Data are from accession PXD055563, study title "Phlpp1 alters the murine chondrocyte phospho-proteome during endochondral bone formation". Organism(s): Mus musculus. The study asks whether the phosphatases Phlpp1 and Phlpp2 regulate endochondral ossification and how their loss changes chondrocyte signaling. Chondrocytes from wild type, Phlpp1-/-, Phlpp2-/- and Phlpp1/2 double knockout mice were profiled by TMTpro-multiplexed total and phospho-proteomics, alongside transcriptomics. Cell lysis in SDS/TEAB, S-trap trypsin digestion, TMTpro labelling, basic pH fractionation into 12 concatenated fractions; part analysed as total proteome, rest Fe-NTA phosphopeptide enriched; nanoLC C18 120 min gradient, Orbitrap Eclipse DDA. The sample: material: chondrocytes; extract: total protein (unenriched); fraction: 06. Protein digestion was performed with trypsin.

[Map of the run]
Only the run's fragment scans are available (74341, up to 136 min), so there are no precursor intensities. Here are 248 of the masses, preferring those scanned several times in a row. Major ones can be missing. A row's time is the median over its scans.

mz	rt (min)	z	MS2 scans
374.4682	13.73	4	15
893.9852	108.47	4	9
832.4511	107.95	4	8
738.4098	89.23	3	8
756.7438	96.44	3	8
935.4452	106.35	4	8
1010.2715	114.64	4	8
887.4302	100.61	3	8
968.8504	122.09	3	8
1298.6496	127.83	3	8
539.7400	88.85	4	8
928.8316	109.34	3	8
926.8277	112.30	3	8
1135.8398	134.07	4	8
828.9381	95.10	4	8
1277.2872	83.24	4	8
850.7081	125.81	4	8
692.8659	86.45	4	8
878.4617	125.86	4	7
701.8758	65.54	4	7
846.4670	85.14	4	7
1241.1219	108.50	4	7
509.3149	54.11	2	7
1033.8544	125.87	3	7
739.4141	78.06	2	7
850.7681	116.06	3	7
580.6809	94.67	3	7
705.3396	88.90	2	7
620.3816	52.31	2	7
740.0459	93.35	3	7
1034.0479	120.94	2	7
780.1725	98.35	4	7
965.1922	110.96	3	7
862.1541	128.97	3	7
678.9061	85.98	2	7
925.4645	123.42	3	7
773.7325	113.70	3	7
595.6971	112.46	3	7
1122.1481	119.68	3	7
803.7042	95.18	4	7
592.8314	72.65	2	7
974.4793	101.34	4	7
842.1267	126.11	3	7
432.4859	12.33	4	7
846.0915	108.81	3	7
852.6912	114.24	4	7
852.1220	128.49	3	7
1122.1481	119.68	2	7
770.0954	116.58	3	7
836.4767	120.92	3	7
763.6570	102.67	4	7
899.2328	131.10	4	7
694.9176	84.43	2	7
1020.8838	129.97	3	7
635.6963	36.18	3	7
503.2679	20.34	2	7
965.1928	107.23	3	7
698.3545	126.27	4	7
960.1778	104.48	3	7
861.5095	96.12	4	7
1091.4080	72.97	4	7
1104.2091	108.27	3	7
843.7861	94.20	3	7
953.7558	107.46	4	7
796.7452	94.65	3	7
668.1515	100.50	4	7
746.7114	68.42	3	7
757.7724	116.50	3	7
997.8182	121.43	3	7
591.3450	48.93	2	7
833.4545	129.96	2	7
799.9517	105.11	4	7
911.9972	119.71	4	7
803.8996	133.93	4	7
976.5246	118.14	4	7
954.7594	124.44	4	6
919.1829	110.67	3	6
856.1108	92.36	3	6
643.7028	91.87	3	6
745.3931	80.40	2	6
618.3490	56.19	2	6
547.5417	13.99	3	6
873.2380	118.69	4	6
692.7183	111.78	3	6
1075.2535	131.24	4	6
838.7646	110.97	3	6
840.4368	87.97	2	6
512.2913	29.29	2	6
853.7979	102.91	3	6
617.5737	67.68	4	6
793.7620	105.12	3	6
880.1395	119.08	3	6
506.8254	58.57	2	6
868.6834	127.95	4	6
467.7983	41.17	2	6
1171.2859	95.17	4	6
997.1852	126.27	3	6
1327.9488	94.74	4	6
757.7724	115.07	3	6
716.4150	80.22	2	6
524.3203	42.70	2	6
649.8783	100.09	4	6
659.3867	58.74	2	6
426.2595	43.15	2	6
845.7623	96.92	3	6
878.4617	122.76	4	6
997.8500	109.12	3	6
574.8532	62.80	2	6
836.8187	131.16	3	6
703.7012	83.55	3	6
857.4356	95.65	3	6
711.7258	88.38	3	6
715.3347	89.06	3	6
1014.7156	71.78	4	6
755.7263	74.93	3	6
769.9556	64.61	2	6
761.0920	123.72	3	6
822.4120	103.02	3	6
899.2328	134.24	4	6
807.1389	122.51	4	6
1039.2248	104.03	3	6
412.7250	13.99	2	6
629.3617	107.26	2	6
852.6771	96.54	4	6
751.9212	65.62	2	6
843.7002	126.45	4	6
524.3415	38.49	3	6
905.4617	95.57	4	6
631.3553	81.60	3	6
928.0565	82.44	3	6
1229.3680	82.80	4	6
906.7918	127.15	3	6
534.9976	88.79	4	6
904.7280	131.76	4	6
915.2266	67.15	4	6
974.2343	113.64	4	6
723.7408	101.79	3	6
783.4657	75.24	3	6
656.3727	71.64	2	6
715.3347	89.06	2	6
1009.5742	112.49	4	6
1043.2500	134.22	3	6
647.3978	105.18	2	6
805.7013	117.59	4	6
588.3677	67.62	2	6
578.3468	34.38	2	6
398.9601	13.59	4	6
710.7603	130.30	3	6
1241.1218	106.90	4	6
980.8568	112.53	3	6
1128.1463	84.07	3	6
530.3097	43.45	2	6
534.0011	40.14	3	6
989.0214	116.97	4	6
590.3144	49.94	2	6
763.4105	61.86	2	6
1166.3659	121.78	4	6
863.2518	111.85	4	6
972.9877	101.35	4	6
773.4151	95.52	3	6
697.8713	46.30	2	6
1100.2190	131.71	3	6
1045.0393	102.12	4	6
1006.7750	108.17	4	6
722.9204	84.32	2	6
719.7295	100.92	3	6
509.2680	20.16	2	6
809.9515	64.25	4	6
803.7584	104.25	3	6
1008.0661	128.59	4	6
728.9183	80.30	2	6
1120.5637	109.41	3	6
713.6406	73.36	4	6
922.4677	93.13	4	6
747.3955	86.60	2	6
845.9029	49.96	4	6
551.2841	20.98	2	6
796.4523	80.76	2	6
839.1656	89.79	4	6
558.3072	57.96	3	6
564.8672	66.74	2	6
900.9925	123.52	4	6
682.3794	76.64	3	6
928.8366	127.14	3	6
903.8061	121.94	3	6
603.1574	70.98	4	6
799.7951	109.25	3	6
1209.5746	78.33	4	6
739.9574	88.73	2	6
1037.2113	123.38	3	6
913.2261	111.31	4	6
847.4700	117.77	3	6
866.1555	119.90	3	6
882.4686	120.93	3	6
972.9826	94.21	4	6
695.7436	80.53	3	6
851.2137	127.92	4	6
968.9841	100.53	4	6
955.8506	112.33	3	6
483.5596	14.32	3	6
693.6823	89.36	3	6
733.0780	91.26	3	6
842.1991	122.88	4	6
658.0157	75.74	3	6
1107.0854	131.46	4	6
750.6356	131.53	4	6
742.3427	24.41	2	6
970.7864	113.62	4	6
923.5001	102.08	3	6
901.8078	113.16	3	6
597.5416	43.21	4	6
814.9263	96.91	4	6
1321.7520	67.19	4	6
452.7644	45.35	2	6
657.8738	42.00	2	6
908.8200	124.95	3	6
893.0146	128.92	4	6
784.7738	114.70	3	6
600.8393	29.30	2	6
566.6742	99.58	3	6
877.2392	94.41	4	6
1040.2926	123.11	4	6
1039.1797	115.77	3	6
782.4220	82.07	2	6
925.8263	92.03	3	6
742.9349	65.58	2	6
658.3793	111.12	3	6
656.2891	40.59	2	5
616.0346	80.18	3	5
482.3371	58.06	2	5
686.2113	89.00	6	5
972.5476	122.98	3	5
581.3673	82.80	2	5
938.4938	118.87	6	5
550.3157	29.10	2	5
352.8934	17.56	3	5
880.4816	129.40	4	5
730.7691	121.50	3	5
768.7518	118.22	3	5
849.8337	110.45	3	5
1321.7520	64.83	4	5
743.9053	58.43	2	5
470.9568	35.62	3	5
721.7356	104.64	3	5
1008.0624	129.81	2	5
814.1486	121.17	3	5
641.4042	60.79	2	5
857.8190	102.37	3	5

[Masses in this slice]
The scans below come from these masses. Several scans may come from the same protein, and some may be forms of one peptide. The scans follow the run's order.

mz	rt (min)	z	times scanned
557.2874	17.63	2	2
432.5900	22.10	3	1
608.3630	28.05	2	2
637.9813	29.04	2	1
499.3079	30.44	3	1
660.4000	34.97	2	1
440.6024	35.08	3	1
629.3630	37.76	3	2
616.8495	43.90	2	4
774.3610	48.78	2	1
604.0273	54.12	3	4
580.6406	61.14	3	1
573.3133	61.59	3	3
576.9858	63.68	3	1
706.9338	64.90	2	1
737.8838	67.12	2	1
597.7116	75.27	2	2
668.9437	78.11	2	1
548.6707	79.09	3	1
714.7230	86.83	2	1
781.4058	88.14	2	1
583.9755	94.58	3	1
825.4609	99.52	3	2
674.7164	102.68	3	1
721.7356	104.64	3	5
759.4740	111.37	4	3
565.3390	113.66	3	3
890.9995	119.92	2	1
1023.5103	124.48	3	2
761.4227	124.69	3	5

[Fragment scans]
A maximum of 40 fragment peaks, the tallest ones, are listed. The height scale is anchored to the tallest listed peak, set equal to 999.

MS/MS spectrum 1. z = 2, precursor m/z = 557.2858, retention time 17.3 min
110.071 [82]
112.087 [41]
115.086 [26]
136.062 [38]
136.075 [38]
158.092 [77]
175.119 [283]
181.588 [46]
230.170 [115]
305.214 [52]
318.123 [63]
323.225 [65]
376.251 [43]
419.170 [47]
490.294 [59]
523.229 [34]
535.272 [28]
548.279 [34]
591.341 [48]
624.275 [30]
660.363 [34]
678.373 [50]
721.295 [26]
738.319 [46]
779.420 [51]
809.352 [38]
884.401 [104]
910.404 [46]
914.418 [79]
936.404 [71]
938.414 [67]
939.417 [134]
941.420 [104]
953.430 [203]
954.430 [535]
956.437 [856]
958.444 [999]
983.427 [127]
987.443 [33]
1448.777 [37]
ID: (+304.21)-ANTSTC(+57.02)R (near certain, 99%)
Protein: Reversion-inducing cysteine-rich protein with Kazal motifs (Reck, Q9Z0J1)
Marked peaks:
- 175.119: y1
- 523.229: y4
- 624.275: y5
- 738.319: y6
- 376.251: b1
- 490.294: b2
- 591.341: b3
- 678.373: b4
- 779.420: b5
- 158.092: y1-NH3
- 318.123: y2-NH3
- 419.170: y3-NH3
- 721.295: y6-NH3
- 660.363: b4-H2O
- 548.279: parent-H2O²⁺
- 112.087: immonium R-NH3
- 305.214: whole tag

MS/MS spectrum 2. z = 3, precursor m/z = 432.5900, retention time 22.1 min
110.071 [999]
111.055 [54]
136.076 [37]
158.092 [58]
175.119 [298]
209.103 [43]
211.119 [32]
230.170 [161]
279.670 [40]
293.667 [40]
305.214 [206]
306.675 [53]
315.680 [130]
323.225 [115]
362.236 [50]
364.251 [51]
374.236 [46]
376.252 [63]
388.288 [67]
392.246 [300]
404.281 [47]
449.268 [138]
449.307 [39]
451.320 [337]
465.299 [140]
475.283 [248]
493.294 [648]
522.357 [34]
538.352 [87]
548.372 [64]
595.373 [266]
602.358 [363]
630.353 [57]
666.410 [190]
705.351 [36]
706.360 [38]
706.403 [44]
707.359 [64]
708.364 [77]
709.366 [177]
ID: (+304.21)-STHAGSK(+304.21) (near certain, 99%)
Protein: Deoxyribonuclease TATDN1 (Tatdn1, Q6P8M1)
Marked peaks:
- 451.320: y1
- 538.352: y2
- 595.373: y3
- 666.410: y4
- 392.246: b1
- 493.294: b2
- 630.353: b3
- 315.680: b3²⁺
- 475.283: b2-H2O
- 306.675: b3-H2O²⁺
- 364.251: a1
- 465.299: a2
- 602.358: a3
- 209.103: int. HA
- 110.071: immonium H
- 305.214: whole tag

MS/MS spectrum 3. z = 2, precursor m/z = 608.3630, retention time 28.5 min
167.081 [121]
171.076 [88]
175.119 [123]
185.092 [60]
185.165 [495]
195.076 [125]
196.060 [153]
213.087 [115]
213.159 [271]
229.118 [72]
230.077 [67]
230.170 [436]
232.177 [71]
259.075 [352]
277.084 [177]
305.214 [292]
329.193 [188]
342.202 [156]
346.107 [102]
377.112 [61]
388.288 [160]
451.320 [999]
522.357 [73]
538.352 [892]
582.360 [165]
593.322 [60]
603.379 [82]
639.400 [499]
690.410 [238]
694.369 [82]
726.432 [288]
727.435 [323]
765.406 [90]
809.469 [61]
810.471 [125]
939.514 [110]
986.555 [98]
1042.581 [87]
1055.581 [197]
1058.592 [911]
ID: (+304.21)-GSGSTAK(+304.21) (very likely, 90%)
Protein: Chromatin-remodeling ATPase INO80 (Ino80, Q6ZPV2)
Marked peaks:
- 451.320: y1
- 522.357: y2
- 593.322: b4
- 694.369: b5
- 765.406: b6
- 305.214: whole tag

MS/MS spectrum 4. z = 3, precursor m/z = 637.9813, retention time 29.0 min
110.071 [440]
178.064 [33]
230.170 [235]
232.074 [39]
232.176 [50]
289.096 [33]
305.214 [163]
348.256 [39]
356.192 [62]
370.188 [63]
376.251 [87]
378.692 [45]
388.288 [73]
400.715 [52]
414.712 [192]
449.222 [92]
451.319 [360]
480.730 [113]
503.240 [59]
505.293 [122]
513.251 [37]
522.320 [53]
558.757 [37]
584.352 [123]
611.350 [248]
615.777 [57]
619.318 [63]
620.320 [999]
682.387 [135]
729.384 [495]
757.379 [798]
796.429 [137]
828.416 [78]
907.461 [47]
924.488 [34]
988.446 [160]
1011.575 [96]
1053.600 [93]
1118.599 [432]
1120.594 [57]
ID: (+304.21)-AEDHAC(+57.02)QNAC(+57.02)K(+304.21) (near certain, 99%)
Protein: Reversion-inducing cysteine-rich protein with Kazal motifs (Reck, Q9Z0J1)
Marked peaks:
- 451.319: y1
- 611.350: y2
- 682.387: y3
- 796.429: y4
- 924.488: y5
- 376.251: b1
- 505.293: b2
- 620.320: b3
- 757.379: b4
- 828.416: b5
- 414.712: b5²⁺
- 988.446: b6
- 558.757: b7²⁺
- 615.777: b8²⁺
- 907.461: y5-NH3
- 370.188: b4-H2O²⁺
- 348.256: a1
- 729.384: a4
- 232.074: int. AC(+57.02)
- 289.096: int. C(+57.02)Q
- 110.071: immonium H
- 305.214: whole tag

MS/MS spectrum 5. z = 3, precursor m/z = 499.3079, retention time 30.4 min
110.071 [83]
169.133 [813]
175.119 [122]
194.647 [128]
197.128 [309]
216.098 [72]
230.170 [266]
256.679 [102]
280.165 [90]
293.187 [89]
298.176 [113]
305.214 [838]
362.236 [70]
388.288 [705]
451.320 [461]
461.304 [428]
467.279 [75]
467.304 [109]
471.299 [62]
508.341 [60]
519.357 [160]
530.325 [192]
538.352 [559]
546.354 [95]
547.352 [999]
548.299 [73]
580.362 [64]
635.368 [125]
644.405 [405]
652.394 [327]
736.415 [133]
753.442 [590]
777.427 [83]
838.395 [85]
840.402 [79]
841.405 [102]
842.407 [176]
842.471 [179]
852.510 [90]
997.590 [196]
ID: NK(+304.21)PVTNSK(+304.21) (near certain, 99%)
Protein: Eukaryotic translation initiation factor 2A (Eif2a, Q8BJW6)
Marked peaks:
- 451.320: y1
- 538.352: y2
- 652.394: y3
- 753.442: y4
- 852.510: y5
- 547.352: b2
- 644.405: b3
- 635.368: y3-NH3
- 736.415: y4-NH3
- 530.325: b2-NH3
- 519.357: a2
- 169.133: int. PV-CO
- 197.128: int. PV
- 216.098: int. TN
- 280.165: int. PVT-H2O
- 298.176: int. PVT
- 305.214: whole tag

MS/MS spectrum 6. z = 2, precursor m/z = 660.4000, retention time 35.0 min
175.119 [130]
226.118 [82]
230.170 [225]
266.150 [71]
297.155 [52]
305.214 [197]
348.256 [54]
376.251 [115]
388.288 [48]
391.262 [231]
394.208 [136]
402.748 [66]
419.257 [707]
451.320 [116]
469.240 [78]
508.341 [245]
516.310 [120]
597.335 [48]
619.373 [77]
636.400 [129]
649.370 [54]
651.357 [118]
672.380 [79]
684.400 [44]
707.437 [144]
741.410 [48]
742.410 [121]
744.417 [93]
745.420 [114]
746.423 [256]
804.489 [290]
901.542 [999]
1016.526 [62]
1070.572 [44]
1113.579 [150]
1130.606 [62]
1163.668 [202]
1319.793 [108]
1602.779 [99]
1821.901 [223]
ID: (+304.21)-NPPAQGK(+304.21) (near certain, 99%)
Protein: RNA-binding protein 12 (Rbm12, Q8R4X3)
Marked peaks:
- 451.320: y1
- 508.341: y2
- 636.400: y3
- 707.437: y4
- 804.489: y5
- 402.748: y5²⁺
- 901.542: y6
- 419.257: b1
- 516.310: b2
- 684.400: b4
- 619.373: y3-NH3
- 391.262: a1
- 1319.793: parent
- 266.150: int. PPA
- 297.155: int. PAQ
- 394.208: int. PPAQ
- 305.214: whole tag

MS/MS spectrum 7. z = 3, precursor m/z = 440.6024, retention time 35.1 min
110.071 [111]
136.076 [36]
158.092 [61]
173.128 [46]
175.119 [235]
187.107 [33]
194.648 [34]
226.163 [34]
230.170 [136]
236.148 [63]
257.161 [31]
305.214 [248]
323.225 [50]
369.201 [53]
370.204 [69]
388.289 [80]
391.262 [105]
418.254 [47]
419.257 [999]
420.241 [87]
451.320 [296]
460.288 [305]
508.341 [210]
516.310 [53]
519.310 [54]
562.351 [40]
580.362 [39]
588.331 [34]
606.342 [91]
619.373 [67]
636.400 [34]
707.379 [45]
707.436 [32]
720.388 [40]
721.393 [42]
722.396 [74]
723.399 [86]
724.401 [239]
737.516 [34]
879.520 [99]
The same neutral mass as scan 6, in a different charge state and at about the same time. Recurring here: scan 6's b1, b2, y1, y2, y3 and y4.
ID: (+304.21)-NPPAQGK(+304.21) (near certain, 99%)
Protein: RNA-binding protein 12 (Rbm12, Q8R4X3)
Marked peaks:
- 451.320: y1
- 226.163: y1²⁺
- 508.341: y2
- 636.400: y3
- 707.436: y4
- 419.257: b1
- 516.310: b2
- 619.373: y3-NH3
- 391.262: a1
- 305.214: whole tag

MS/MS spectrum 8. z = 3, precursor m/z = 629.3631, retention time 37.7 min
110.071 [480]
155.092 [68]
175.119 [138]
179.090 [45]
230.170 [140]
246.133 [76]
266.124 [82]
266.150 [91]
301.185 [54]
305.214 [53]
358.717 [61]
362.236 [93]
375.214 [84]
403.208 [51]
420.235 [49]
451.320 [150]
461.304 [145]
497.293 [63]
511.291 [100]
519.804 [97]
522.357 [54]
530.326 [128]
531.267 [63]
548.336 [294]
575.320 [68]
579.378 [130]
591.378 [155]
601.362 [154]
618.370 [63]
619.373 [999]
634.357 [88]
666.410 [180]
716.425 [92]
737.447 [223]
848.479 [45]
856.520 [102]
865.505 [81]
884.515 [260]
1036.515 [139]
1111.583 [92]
ID: (+304.21)-GVSAPPAHQASGAK(+304.21) (near certain, 99%)
Protein: Sorting nexin (Snx18, Q8C788)
Marked peaks:
- 451.320: y1
- 522.357: y2
- 579.378: y3
- 666.410: y4
- 737.447: y5
- 865.505: y6
- 634.357: y10²⁺
- 362.236: b1
- 461.304: b2
- 548.336: b3
- 619.373: b4
- 716.425: b5
- 884.515: b7
- 511.291: b8²⁺
- 575.320: b9²⁺
- 848.479: y6-NH3
- 530.326: b3-H2O
- 601.362: b4-H2O
- 591.378: a4
- 856.520: a7
- 266.124: int. HQ
- 266.150: int. APP
- 403.208: int. PPAH
- 531.267: int. PPAHQ
- 110.071: immonium H
- 305.214: whole tag

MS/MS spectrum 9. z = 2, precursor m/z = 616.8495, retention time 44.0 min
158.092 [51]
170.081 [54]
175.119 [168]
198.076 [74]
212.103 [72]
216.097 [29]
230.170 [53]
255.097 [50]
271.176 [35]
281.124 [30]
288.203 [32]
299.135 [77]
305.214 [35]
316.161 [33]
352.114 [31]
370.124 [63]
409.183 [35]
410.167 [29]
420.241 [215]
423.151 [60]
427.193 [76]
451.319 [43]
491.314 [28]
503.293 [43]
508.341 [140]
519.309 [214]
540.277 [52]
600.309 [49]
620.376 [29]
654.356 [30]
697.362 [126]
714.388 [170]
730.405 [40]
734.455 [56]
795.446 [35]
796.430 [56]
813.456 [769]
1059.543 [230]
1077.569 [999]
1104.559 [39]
ID: (+304.21)-DVPNSQLR (near certain, 99%)
Protein: YTH domain-containing family protein 2 (Ythdf2, Q91YT7)
Marked peaks:
- 175.119: y1
- 288.203: y2
- 503.293: y4
- 714.388: y6
- 813.456: y7
- 420.241: b1
- 519.309: b2
- 730.405: b4
- 158.092: y1-NH3
- 271.176: y2-NH3
- 600.309: y5-NH3
- 697.362: y6-NH3
- 795.446: y7-H2O
- 796.430: y7-NH3
- 491.314: a2
- 212.103: int. PN
- 216.097: int. SQ
- 281.124: int. PNS-H2O
- 299.135: int. PNS
- 427.193: int. PNSQ
- 540.277: int. PNSQL
- 305.214: whole tag

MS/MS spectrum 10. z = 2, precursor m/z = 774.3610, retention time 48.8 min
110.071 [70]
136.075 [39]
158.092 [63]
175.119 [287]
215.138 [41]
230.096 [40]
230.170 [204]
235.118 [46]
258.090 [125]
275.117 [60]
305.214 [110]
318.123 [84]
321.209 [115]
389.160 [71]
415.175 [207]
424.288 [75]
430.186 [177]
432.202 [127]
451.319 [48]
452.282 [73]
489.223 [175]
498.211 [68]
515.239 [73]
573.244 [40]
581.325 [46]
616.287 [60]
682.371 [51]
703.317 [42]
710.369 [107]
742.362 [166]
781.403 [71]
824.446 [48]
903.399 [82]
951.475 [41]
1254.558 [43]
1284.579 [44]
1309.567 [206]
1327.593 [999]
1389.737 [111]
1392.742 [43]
ID: (+304.21)-FEEASTM(+15.99)PC(+57.02)R (near certain, 99%)
Protein: Transducin beta-like protein 2 (Tbl2, Q9R099)
Marked peaks:
- 175.119: y1
- 432.202: y3
- 452.282: b1
- 581.325: b2
- 710.369: b3
- 781.403: b4
- 158.092: y1-NH3
- 318.123: y2-NH3
- 415.175: y3-NH3
- 515.239: y4-CH4SO
- 616.287: y5-CH4SO
- 703.317: y6-CH4SO
- 903.399: y8-CH4SO
- 951.475: b6-H2O
- 424.288: a1
- 682.371: a3
- 742.362: parent-CH4SO²⁺
- 305.214: whole tag

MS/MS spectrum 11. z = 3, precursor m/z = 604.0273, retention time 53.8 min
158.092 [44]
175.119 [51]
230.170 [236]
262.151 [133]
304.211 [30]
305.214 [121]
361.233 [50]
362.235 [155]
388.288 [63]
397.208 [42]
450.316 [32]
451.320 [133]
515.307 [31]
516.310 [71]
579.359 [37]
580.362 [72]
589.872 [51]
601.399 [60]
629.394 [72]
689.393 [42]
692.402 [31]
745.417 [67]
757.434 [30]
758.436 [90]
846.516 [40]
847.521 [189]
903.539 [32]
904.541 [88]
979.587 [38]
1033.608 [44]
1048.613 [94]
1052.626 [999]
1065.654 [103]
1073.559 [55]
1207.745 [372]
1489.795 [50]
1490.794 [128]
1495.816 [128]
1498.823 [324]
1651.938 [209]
ID: (+304.21)-K(+304.21)QAEILQESR (very likely, 90%)
Protein: Tubulin-specific chaperone A (Tbca, P48428)
Marked peaks:
- 175.119: y1
- 262.151: y2
- 745.417: y6
- 1073.559: y9
- 1065.654: b4
- 589.872: b5²⁺
- 158.092: y1-NH3
- 305.214: whole tag

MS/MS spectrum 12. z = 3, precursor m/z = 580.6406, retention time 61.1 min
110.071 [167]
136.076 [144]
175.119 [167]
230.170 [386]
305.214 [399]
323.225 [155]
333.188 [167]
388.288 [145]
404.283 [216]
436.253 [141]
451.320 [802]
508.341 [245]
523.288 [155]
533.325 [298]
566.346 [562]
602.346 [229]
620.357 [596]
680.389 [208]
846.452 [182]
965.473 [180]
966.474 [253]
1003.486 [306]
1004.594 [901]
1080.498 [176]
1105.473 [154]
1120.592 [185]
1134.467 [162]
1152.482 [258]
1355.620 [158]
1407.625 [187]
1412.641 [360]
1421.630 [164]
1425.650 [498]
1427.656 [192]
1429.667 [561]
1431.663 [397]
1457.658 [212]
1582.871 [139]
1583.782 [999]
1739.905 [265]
ID: (+304.21)-AEDGENYAIK(+304.21) with a sodium ion in place of a proton (+21.982 Da); the site is not settled (long shot, 30%) or (+304.21)-ERQGASFAEERR (long shot, 15%) or another sequence or form (toss-up, 55%)
Protein: Tubulin-specific chaperone A (Tbca, P48428), if the peptide is right
Marked peaks under the best match:
- 451.320: y1
- 1120.592: y7
- 1105.473: b7
- 523.288: y6-H2O²⁺
- 1739.905: parent
- 136.076: immonium Y
- 305.214: whole tag

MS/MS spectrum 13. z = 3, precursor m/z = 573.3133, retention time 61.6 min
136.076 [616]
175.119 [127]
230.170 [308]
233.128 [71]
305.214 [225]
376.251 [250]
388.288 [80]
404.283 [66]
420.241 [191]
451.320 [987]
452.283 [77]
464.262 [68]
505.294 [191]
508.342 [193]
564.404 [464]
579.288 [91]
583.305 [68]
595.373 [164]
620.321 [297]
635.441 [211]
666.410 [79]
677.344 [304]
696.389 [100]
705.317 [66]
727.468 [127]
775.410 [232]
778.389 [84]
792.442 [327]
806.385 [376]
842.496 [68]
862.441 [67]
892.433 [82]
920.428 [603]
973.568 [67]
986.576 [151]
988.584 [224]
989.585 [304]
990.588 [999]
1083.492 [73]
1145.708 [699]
ID: (+304.21)-AEDGENYAIK(+304.21) (near certain, 99%)
Protein: Tubulin-specific chaperone A (Tbca, P48428)
Marked peaks:
- 451.320: y1
- 564.404: y2
- 635.441: y3
- 376.251: b1
- 505.294: b2
- 620.321: b3
- 677.344: b4
- 806.385: b5
- 920.428: b6
- 1083.492: b7
- 778.389: a5
- 892.433: a6
- 136.076: immonium Y
- 305.214: whole tag

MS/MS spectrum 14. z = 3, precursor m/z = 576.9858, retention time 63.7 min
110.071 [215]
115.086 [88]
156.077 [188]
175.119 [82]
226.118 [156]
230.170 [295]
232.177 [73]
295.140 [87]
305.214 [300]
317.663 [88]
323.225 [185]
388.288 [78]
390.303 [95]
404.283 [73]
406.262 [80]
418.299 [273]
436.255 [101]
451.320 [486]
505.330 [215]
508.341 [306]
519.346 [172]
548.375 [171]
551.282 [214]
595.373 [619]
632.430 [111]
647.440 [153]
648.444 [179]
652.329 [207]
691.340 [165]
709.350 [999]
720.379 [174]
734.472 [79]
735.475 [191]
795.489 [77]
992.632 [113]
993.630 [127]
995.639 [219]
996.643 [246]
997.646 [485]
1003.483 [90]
ID: (+304.21)-MDTGPQSLSGK(+304.21) (near certain, 99%)
Protein: General transcription factor IIF subunit 1 (Gtf2f1, Q3THK3)
Marked peaks:
- 451.320: y1
- 508.341: y2
- 595.373: y3
- 795.489: y5
- 436.255: b1
- 551.282: b2
- 652.329: b3
- 709.350: b4
- 691.340: b4-H2O
- 1003.483: b7-H2O
- 305.214: whole tag

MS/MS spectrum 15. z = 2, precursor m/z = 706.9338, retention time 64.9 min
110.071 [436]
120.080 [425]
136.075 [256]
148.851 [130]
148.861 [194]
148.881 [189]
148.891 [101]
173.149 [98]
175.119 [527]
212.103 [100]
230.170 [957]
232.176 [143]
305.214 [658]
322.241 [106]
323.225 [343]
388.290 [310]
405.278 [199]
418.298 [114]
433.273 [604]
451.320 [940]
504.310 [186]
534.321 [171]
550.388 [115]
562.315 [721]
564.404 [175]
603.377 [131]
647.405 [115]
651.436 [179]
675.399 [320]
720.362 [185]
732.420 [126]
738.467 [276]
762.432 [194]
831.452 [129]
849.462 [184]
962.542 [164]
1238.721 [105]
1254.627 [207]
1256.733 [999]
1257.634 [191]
ID: (+304.21)-QEISSLK(+304.21) (very likely, 85%) or (+304.21)-QELSSLK(+304.21) (long shot, 15%)
Protein: Myosin phosphatase Rho-interacting protein (Mprip, P97434) (or a close relative)
Marked peaks under the best match:
- 451.320: y1
- 564.404: y2
- 651.436: y3
- 738.467: y4
- 433.273: b1
- 562.315: b2
- 675.399: b3
- 762.432: b4
- 849.462: b5
- 962.542: b6
- 831.452: b5-H2O
- 405.278: a1
- 534.321: a2
- 647.405: a3
- 305.214: whole tag

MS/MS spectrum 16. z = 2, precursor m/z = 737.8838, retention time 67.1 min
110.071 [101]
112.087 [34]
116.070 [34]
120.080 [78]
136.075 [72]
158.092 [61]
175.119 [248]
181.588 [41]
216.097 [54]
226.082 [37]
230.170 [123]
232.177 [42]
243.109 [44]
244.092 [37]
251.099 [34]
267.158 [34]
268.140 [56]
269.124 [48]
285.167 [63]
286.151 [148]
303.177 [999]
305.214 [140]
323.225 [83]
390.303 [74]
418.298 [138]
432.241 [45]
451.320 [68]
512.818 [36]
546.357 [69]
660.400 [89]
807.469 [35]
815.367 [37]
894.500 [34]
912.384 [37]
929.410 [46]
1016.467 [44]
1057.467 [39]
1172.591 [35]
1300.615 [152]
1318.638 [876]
ID: (+304.21)-LQNFSYDQR (near certain, 99%)
Protein: RNA-binding protein 12 (Rbm12, Q8R4X3)
Marked peaks:
- 175.119: y1
- 303.177: y2
- 815.367: y6
- 929.410: y7
- 1057.467: y8
- 418.298: b1
- 546.357: b2
- 660.400: b3
- 807.469: b4
- 894.500: b5
- 1172.591: b7
- 158.092: y1-NH3
- 285.167: y2-H2O
- 286.151: y2-NH3
- 912.384: y7-NH3
- 390.303: a1
- 216.097: int. DQ-CO
- 243.109: int. QN
- 244.092: int. DQ
- 112.087: immonium R-NH3
- 120.080: immonium F
- 136.075: immonium Y
- 305.214: whole tag

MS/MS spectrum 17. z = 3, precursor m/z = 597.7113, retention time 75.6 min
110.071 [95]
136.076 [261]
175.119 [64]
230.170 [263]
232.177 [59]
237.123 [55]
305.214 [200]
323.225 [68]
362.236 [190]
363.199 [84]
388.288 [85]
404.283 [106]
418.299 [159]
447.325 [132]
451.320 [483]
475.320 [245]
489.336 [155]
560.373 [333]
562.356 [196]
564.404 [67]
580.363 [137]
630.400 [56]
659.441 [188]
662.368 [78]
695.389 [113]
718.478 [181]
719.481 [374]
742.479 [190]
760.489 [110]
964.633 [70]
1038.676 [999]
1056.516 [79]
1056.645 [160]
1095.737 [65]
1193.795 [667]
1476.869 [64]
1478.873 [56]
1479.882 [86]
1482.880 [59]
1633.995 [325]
ID: (+304.21)-VLFDK(+304.21)EK(+304.21) (toss-up, 40%) or another sequence or form (toss-up, 60%)
Protein: Reversion-inducing cysteine-rich protein with Kazal motifs (Reck, Q9Z0J1) (or a close relative), if the peptide is right
Marked peaks:
- 451.320: y1
- 580.363: y2
- 404.283: b1
- 562.356: y2-H2O
- 305.214: whole tag

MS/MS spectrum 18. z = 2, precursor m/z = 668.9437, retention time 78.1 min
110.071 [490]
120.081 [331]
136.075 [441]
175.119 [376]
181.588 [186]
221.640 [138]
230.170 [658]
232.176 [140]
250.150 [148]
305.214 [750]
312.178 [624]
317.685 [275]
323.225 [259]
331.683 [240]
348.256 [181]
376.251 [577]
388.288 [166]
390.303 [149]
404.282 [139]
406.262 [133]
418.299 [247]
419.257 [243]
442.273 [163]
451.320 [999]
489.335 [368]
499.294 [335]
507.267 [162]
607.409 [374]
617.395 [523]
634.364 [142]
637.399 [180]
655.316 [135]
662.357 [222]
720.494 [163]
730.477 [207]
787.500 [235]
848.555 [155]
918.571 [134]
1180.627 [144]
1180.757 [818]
ID: (+304.21)-AIQIGVK(+304.21) (near certain, 99%)
Protein: Deoxyribonuclease TATDN1 (Tatdn1, Q6P8M1)
Marked peaks:
- 451.320: y1
- 607.409: y3
- 720.494: y4
- 848.555: y5
- 376.251: b1
- 489.335: b2
- 617.395: b3
- 730.477: b4
- 787.500: b5
- 348.256: a1
- 305.214: whole tag

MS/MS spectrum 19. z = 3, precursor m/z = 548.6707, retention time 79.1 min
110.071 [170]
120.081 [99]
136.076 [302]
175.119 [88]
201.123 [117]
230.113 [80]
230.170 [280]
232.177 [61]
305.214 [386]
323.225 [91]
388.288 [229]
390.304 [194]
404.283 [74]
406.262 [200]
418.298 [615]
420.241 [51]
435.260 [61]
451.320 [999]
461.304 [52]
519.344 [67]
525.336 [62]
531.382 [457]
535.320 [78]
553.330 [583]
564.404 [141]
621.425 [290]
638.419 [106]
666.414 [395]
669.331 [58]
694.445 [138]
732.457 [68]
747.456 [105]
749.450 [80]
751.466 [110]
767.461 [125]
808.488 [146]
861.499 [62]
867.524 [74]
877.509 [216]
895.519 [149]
ID: (+304.21)-TFITQQGIK(+304.21) (near certain, 99%)
Protein: AP-2 complex subunit mu (Ap2m1, P84091)
Marked peaks:
- 451.320: y1
- 564.404: y2
- 621.425: y3
- 406.262: b1
- 553.330: b2
- 666.414: b3
- 767.461: b4
- 895.519: b5
- 732.457: y4-NH3
- 535.320: b2-H2O
- 749.450: b4-H2O
- 877.509: b5-H2O
- 525.336: a2
- 638.419: a3
- 867.524: a5
- 230.113: int. TQ
- 120.081: immonium F
- 305.214: whole tag

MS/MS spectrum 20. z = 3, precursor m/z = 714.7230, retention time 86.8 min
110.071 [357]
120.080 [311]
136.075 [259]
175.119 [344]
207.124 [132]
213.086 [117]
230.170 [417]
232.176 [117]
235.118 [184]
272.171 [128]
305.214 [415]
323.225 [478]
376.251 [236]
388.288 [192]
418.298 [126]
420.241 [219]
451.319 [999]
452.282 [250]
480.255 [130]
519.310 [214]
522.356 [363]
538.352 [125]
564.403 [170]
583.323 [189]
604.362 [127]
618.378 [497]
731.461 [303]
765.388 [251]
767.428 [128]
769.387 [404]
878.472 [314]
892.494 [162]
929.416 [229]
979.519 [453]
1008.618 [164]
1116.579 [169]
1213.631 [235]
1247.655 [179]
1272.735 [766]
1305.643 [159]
ID: (+304.21)-APGM(+15.99)NTIDQGMAALK(+304.21) (likely, 80%) or (+304.21)-APGMNTIDQGM(+15.99)AALK(+304.21) (long shot, 5%)
Protein: YTH domain-containing family protein 2 (Ythdf2, Q91YT7)
Marked peaks under the best match:
- 451.319: y1
- 564.403: y2
- 376.251: b1
- 1305.643: b10
- 305.214: whole tag
Probable second peptide in the scan: (+304.21)-FMADC(+57.02)PHTIGVEFGTR [z=3] - y1 175.119, y4 480.255, b2 583.323, y7 765.388, b4 769.387, y8 878.472, b5 929.416, y9 979.519, y10 1116.579, y11 1213.631

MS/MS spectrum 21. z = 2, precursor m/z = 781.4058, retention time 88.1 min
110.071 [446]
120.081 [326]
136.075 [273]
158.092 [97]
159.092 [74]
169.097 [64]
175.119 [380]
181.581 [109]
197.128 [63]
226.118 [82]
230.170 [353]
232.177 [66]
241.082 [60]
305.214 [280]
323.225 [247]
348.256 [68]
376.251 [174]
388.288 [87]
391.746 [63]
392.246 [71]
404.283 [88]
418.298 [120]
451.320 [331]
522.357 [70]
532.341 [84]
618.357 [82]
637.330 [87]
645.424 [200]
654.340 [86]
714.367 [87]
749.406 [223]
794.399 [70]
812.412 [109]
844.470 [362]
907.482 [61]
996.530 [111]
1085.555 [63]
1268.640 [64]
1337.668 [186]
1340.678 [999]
ID: (+304.21)-AYDASLAM(+15.99)LMR (likely, 70%) or (+304.21)-AYDASLAMLM(+15.99)R (long shot, 30%)
Protein: Translation initiation factor eIF2B subunit gamma (Eif2b3, B1AUN2)
Marked peaks under the best match:
- 175.119: y1
- 376.251: b1
- 654.340: b3
- 812.412: b5
- 996.530: b7
- 158.092: y1-NH3
- 844.470: y8-CH4SO
- 794.399: b5-H2O
- 907.482: b6-H2O
- 348.256: a1
- 749.406: parent-CH4SO²⁺
- 136.075: immonium Y
- 305.214: whole tag

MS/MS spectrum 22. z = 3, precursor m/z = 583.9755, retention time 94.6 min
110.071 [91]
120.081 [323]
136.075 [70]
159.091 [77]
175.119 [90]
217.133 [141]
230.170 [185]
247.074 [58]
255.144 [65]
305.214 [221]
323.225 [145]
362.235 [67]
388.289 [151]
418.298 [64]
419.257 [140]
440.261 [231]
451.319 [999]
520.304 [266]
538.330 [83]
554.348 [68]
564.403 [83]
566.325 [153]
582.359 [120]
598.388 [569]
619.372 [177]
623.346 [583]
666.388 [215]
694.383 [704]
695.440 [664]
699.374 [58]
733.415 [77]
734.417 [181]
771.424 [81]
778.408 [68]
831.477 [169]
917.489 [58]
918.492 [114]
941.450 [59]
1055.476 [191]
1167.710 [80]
ID: (+304.21)-GGFGAMDDPFK(+304.21) (near certain, 99%)
Protein: Epidermal growth factor receptor substrate 15-like 1 (Eps15l1, Q60902)
Marked peaks:
- 451.319: y1
- 598.388: y2
- 695.440: y3
- 362.235: b1
- 419.257: b2
- 566.325: b3
- 623.346: b4
- 694.383: b5
- 1055.476: b8
- 538.330: a3
- 666.388: a5
- 247.074: int. MD
- 120.081: immonium F
- 305.214: whole tag

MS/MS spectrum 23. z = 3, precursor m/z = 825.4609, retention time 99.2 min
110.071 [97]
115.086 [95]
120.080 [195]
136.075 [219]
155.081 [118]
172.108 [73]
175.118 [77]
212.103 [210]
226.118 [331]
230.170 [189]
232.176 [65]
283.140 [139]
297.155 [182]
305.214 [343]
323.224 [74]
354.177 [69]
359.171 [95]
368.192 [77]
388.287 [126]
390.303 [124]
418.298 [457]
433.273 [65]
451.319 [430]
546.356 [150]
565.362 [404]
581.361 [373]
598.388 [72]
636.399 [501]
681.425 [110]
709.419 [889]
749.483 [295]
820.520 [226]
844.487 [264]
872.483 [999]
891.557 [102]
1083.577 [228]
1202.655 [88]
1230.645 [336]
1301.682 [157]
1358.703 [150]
ID: (+304.21)-LYQYPNFAGPQAALANK(+304.21) (near certain, 99%)
Protein: Eukaryotic translation initiation factor 2A (Eif2a, Q8BJW6)
Marked peaks:
- 451.319: y1
- 565.362: y2
- 636.399: y3
- 749.483: y4
- 820.520: y5
- 891.557: y6
- 418.298: b1
- 581.361: b2
- 709.419: b3
- 872.483: b4
- 1083.577: b6
- 1230.645: b7
- 1301.682: b8
- 1358.703: b9
- 390.303: a1
- 681.425: a3
- 844.487: a4
- 1202.655: a7
- 155.081: int. GP
- 212.103: int. PN
- 226.118: int. PQ
- 283.140: int. GPQ
- 297.155: int. PQA
- 354.177: int. AGPQ
- 359.171: int. PNF
- 368.192: int. PQAA
- 120.080: immonium F
- 136.075: immonium Y
- 305.214: whole tag

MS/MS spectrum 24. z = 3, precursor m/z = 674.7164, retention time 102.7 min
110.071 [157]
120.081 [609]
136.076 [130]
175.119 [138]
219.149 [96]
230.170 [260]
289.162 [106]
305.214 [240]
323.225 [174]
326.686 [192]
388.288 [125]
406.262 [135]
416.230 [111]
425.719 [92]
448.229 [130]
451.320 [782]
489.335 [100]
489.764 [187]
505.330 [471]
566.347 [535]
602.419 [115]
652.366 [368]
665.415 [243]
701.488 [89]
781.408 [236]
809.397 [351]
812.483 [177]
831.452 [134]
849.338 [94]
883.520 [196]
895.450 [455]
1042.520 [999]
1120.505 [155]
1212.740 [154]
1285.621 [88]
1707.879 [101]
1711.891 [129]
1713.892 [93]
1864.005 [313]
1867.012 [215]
ID: (+304.21)-K(+304.21)YVVDFLMENR (very likely, 90%)
Protein: Translation initiation factor eIF2B subunit gamma (Eif2b3, B1AUN2)
Marked peaks:
- 175.119: y1
- 289.162: y2
- 809.397: y6
- 1285.621: y10
- 120.081: immonium F
- 136.076: immonium Y
- 305.214: whole tag
Probable second peptide in the scan: (+304.21)-TVM(+15.99)ENFVAFVDK(+304.21) [z=3] - y1 451.320, b2 505.330, y2 566.347, b3 652.366, y3 665.415, b4 781.408, y4 812.483, y5 883.520, b5 895.450, b6 1042.520

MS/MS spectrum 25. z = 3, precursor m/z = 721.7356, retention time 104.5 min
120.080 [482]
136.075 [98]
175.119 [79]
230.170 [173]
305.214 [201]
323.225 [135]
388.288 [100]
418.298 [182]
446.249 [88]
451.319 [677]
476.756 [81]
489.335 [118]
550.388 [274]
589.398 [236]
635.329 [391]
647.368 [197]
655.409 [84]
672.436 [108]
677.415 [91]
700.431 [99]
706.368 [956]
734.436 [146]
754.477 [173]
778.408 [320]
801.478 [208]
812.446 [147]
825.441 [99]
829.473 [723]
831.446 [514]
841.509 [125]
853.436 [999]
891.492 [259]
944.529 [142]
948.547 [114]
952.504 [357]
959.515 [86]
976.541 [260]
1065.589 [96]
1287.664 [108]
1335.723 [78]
ID: (+304.21)-SGGEAFVLGEASGFVK(+304.21) (near certain, 99%)
Protein: Sorting nexin (Snx18, Q8C788)
Marked peaks:
- 451.319: y1
- 550.388: y2
- 754.477: y4
- 841.509: y5
- 635.329: b4
- 706.368: b5
- 853.436: b6
- 952.504: b7
- 1065.589: b8
- 647.368: y10-NH3²⁺
- 825.441: a6
- 120.080: immonium F
- 305.214: whole tag

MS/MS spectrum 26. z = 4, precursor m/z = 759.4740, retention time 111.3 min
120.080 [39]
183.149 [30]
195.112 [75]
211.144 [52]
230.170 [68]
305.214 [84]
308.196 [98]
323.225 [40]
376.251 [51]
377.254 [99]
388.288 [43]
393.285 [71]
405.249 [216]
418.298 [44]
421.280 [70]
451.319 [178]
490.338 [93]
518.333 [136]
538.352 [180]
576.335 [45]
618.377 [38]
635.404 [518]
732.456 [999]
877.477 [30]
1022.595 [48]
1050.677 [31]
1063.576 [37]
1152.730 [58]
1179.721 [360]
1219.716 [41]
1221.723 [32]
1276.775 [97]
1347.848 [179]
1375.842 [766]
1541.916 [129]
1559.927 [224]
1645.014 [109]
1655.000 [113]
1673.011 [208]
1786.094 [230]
ID: (+304.21)-ALEK(+304.21)EPVPSILPPPLIPPSK(+304.21) (near certain, 99%)
Protein: Epidermal growth factor receptor substrate 15-like 1 (Eps15l1, Q60902)
Marked peaks:
- 451.319: y1
- 538.352: y2
- 635.404: y3
- 732.456: y4
- 1152.730: y8
- 376.251: b1
- 618.377: b3
- 1050.677: b4
- 1179.721: b5
- 1276.775: b6
- 1375.842: b7
- 1559.927: b9
- 1673.011: b10
- 1786.094: b11
- 1541.916: b9-H2O
- 1655.000: b10-H2O
- 1347.848: a7
- 1645.014: a10
- 183.149: int. LP-CO
- 195.112: int. PP
- 211.144: int. LP
- 308.196: int. LPP
- 405.249: int. LPPP
- 421.280: int. ILPP
- 518.333: int. PPPLI
- 305.214: whole tag

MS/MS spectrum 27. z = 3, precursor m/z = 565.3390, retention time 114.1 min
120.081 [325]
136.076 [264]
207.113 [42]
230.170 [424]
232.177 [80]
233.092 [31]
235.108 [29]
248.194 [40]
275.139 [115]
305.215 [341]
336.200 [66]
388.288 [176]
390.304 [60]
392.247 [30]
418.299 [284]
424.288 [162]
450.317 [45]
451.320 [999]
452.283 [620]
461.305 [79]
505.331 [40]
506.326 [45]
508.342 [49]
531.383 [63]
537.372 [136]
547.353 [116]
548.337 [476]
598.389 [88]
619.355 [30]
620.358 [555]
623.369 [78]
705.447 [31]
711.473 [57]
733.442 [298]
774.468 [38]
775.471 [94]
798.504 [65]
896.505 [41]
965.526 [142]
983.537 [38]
ID: (+304.21)-SLDIYSFIK(+304.21) (near certain, 98%)
Protein: Translation initiation factor eIF2B subunit gamma (Eif2b3, B1AUN2)
Marked peaks:
- 451.320: y1
- 711.473: y3
- 798.504: y4
- 392.247: b1
- 505.331: b2
- 620.358: b3
- 733.442: b4
- 896.505: b5
- 983.537: b6
- 965.526: b6-H2O
- 705.447: a4
- 207.113: int. SF-CO
- 235.108: int. SF
- 120.081: immonium F
- 136.076: immonium Y
- 305.215: whole tag

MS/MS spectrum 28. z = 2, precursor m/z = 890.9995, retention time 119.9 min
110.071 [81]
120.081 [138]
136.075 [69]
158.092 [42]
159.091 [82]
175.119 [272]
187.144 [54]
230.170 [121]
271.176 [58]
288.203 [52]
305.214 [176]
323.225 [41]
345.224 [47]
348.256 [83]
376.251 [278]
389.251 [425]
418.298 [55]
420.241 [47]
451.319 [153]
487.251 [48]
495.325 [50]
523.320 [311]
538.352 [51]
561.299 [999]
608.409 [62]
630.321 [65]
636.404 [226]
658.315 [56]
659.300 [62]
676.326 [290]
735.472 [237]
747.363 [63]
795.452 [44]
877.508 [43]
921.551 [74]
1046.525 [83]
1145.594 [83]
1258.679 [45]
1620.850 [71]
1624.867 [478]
ID: (+304.21)-AFIVWLAN(+0.98)GDTLR (near certain, 99%)
Protein: Transducin beta-like protein 2 (Tbl2, Q9R099)
Marked peaks:
- 175.119: y1
- 288.203: y2
- 389.251: y3
- 561.299: y5
- 676.326: y6
- 747.363: y7
- 1046.525: y9
- 1145.594: y10
- 1258.679: y11
- 376.251: b1
- 523.320: b2
- 636.404: b3
- 735.472: b4
- 921.551: b5
- 158.092: y1-NH3
- 271.176: y2-NH3
- 487.251: y4-NH3
- 658.315: y6-H2O
- 659.300: y6-NH3
- 348.256: a1
- 495.325: a2
- 608.409: a3
- 120.081: immonium F
- 159.091: immonium W
- 305.214: whole tag

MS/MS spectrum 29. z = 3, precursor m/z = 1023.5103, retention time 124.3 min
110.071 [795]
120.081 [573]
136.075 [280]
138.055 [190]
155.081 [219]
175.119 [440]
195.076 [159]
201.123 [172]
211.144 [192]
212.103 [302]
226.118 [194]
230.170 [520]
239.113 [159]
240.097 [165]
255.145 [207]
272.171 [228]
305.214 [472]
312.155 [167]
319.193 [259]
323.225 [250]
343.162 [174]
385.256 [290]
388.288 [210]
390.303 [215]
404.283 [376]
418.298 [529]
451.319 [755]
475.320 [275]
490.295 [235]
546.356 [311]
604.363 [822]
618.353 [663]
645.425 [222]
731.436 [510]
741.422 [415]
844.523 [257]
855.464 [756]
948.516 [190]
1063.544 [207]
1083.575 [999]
ID: (+304.21)-GQQLLEEVTQGDM(+15.99)NAADTFLSDLPR (very likely, 90%)
Protein: pre-rRNA 2'-O-ribose RNA methyltransferase FTSJ3 (Ftsj3, Q9DBE9)
Marked peaks:
- 175.119: y1
- 272.171: y2
- 385.256: y3
- 948.516: y8
- 1063.544: y9
- 490.295: b2
- 618.353: b3
- 731.436: b4
- 844.523: b5
- 255.145: y2-NH3
- 120.081: immonium F
- 305.214: whole tag

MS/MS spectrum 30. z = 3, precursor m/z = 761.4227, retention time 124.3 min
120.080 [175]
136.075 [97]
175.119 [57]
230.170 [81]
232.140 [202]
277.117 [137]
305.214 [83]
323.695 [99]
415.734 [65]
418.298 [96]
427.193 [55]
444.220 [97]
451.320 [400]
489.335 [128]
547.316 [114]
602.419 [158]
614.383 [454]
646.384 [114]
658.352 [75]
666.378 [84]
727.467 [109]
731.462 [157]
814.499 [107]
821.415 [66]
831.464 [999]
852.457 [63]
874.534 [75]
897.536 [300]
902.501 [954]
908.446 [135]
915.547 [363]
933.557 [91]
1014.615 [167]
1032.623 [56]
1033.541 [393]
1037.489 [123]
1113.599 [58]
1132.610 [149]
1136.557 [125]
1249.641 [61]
ID: (+304.21)-QNVNAAMVFEFLYK(+304.21) (near certain, 99%)
Protein: AP-2 complex subunit mu (Ap2m1, P84091)
Marked peaks:
- 451.320: y1
- 614.383: y2
- 727.467: y3
- 874.534: y4
- 547.316: b2
- 646.384: b3
- 831.464: b5
- 902.501: b6
- 1033.541: b7
- 1132.610: b8
- 277.117: int. FE
- 120.080: immonium F
- 136.075: immonium Y
- 305.214: whole tag
Probable second peptide in the scan: (+304.21)-LALETTVLVESYTLPDGR [z=3] - y1 175.119, y2 232.140, y4 444.220, b2 489.335, b3 602.419, y6 658.352, b4 731.462, y7 821.415, y8 908.446, b6 933.557, b7 1032.623, y9 1037.489, y10 1136.557, y11 1249.641

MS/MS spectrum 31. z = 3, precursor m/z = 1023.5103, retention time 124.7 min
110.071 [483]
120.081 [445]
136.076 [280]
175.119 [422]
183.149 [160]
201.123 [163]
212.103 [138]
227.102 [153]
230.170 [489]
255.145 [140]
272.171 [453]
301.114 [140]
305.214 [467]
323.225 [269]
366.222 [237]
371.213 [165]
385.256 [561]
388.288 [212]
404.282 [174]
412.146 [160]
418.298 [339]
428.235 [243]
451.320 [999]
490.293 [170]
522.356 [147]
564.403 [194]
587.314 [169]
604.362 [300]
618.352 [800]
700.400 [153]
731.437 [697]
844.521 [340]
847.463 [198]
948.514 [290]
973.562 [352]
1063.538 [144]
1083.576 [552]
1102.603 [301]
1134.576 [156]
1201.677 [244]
Same precursor as scan 29 and at about the same time. Shared peaks include scan 29's b3, b4, b5, y1, y2, y3, y8 and y9.
ID: (+304.21)-GQQLLEEVTQGDM(+15.99)NAADTFLSDLPR (near certain, 99%)
Protein: pre-rRNA 2'-O-ribose RNA methyltransferase FTSJ3 (Ftsj3, Q9DBE9)
Marked peaks:
- 175.119: y1
- 272.171: y2
- 385.256: y3
- 587.314: y5
- 700.400: y6
- 847.463: y7
- 948.514: y8
- 1063.538: y9
- 1134.576: y10
- 490.293: b2
- 618.352: b3
- 731.437: b4
- 844.521: b5
- 973.562: b6
- 1102.603: b7
- 1201.677: b8
- 255.145: y2-NH3
- 201.123: int. VT
- 301.114: int. QGD
- 120.081: immonium F
- 305.214: whole tag

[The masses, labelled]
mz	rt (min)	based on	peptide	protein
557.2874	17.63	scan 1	(+304.21)-ANTSTC(+57.02)R	Reck
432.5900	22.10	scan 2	(+304.21)-STHAGSK(+304.21)	Tatdn1
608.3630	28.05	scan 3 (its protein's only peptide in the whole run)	(+304.21)-GSGSTAK(+304.21)	Ino80 (rests on one peptide)
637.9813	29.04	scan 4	(+304.21)-AEDHAC(+57.02)QNAC(+57.02)K(+304.21)	Reck
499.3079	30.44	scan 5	NK(+304.21)PVTNSK(+304.21)	Eif2a
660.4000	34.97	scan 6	(+304.21)-NPPAQGK(+304.21)	Rbm12
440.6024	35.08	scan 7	(+304.21)-NPPAQGK(+304.21)	Rbm12
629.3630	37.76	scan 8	(+304.21)-GVSAPPAHQASGAK(+304.21)	Snx18
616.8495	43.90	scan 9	(+304.21)-DVPNSQLR	Ythdf2
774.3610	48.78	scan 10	(+304.21)-FEEASTM(+15.99)PC(+57.02)R	Tbl2
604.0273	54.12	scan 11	(+304.21)-K(+304.21)QAEILQESR	Tbca
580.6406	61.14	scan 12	(+304.21)-AEDGENYAIK(+304.21) plus a sodium ion in place of a proton (+21.982 Da), site not determined (only a guess)	Tbca, if the peptide is right
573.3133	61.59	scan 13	(+304.21)-AEDGENYAIK(+304.21)	Tbca
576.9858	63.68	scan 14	(+304.21)-MDTGPQSLSGK(+304.21)	Gtf2f1
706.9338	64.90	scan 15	(+304.21)-QEISSLK(+304.21)	Mprip (or a close relative)
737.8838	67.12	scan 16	(+304.21)-LQNFSYDQR	Rbm12
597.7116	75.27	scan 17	(+304.21)-VLFDK(+304.21)EK(+304.21) (only a guess)	Reck (or a close relative), if the peptide is right
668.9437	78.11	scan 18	(+304.21)-AIQIGVK(+304.21)	Tatdn1
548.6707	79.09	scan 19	(+304.21)-TFITQQGIK(+304.21)	Ap2m1
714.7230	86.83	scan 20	(+304.21)-APGM(+15.99)NTIDQGMAALK(+304.21) (site uncertain)	Ythdf2
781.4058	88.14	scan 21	(+304.21)-AYDASLAM(+15.99)LMR (site uncertain)	Eif2b3
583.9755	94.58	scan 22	(+304.21)-GGFGAMDDPFK(+304.21)	Eps15l1
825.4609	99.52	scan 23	(+304.21)-LYQYPNFAGPQAALANK(+304.21)	Eif2a
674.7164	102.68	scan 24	(+304.21)-K(+304.21)YVVDFLMENR	Eif2b3
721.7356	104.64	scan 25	(+304.21)-SGGEAFVLGEASGFVK(+304.21)	Snx18
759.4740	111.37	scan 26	(+304.21)-ALEK(+304.21)EPVPSILPPPLIPPSK(+304.21)	Eps15l1
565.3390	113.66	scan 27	(+304.21)-SLDIYSFIK(+304.21)	Eif2b3
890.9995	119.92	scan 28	(+304.21)-AFIVWLAN(+0.98)GDTLR	Tbl2
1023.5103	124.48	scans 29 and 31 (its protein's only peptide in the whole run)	(+304.21)-GQQLLEEVTQGDM(+15.99)NAADTFLSDLPR	Ftsj3 (rests on one peptide)
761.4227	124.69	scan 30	(+304.21)-QNVNAAMVFEFLYK(+304.21)	Ap2m1

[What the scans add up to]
- Scans 1 and 4: 2 peptides of Reversion-inducing cysteine-rich protein with Kazal motifs (Reck, Q9Z0J1). These scans cover residues 220-230 and 296-302 of its 971 residues. Scan 17 may belong here too.
- Scans 2 and 18: 2 peptides of Deoxyribonuclease TATDN1 (Tatdn1, Q6P8M1). These scans cover residues 39-45 and 230-236 of its 295 residues.
- Scans 5 and 23: 2 peptides of Eukaryotic translation initiation factor 2A (Eif2a, Q8BJW6). These scans cover residues 200-216 and 453-460 of its 581 residues.
- Scans 6, 7 and 16: 2 peptides of RNA-binding protein 12 (Rbm12, Q8R4X3). These scans cover residues 521-529 and 630-636 of its 992 residues.
- Scans 8 and 25: 2 peptides of Sorting nexin (Snx18, Q8C788). These scans cover residues 198-211 and 229-244 of its 615 residues.
- Scans 9 and 20: 2 peptides of YTH domain-containing family protein 2 (Ythdf2, Q91YT7). These scans cover residues 179-193 and 504-511 of its 579 residues.
- Scans 10 and 28: 2 peptides of Transducin beta-like protein 2 (Tbl2, Q9R099). These scans cover residues 146-158 and 322-331 of its 442 residues.
- Scans 11 and 13: 2 peptides of Tubulin-specific chaperone A (Tbca, P48428). These scans cover residues 42-61 of its 108 residues. Scan 12 may belong here too.
- Scans 19 and 30: 2 peptides of AP-2 complex subunit mu (Ap2m1, P84091). These scans cover residues 71-84 and 131-139 of its 435 residues.
- Scans 21, 24 and 27: 3 peptides of Translation initiation factor eIF2B subunit gamma (Eif2b3, B1AUN2). These scans cover residues 123-133, 209-219 and 260-268 of its 452 residues.
- Scans 22 and 26: 2 peptides of Epidermal growth factor receptor substrate 15-like 1 (Eps15l1, Q60902). These scans cover residues 194-213 and 590-600 of its 907 residues.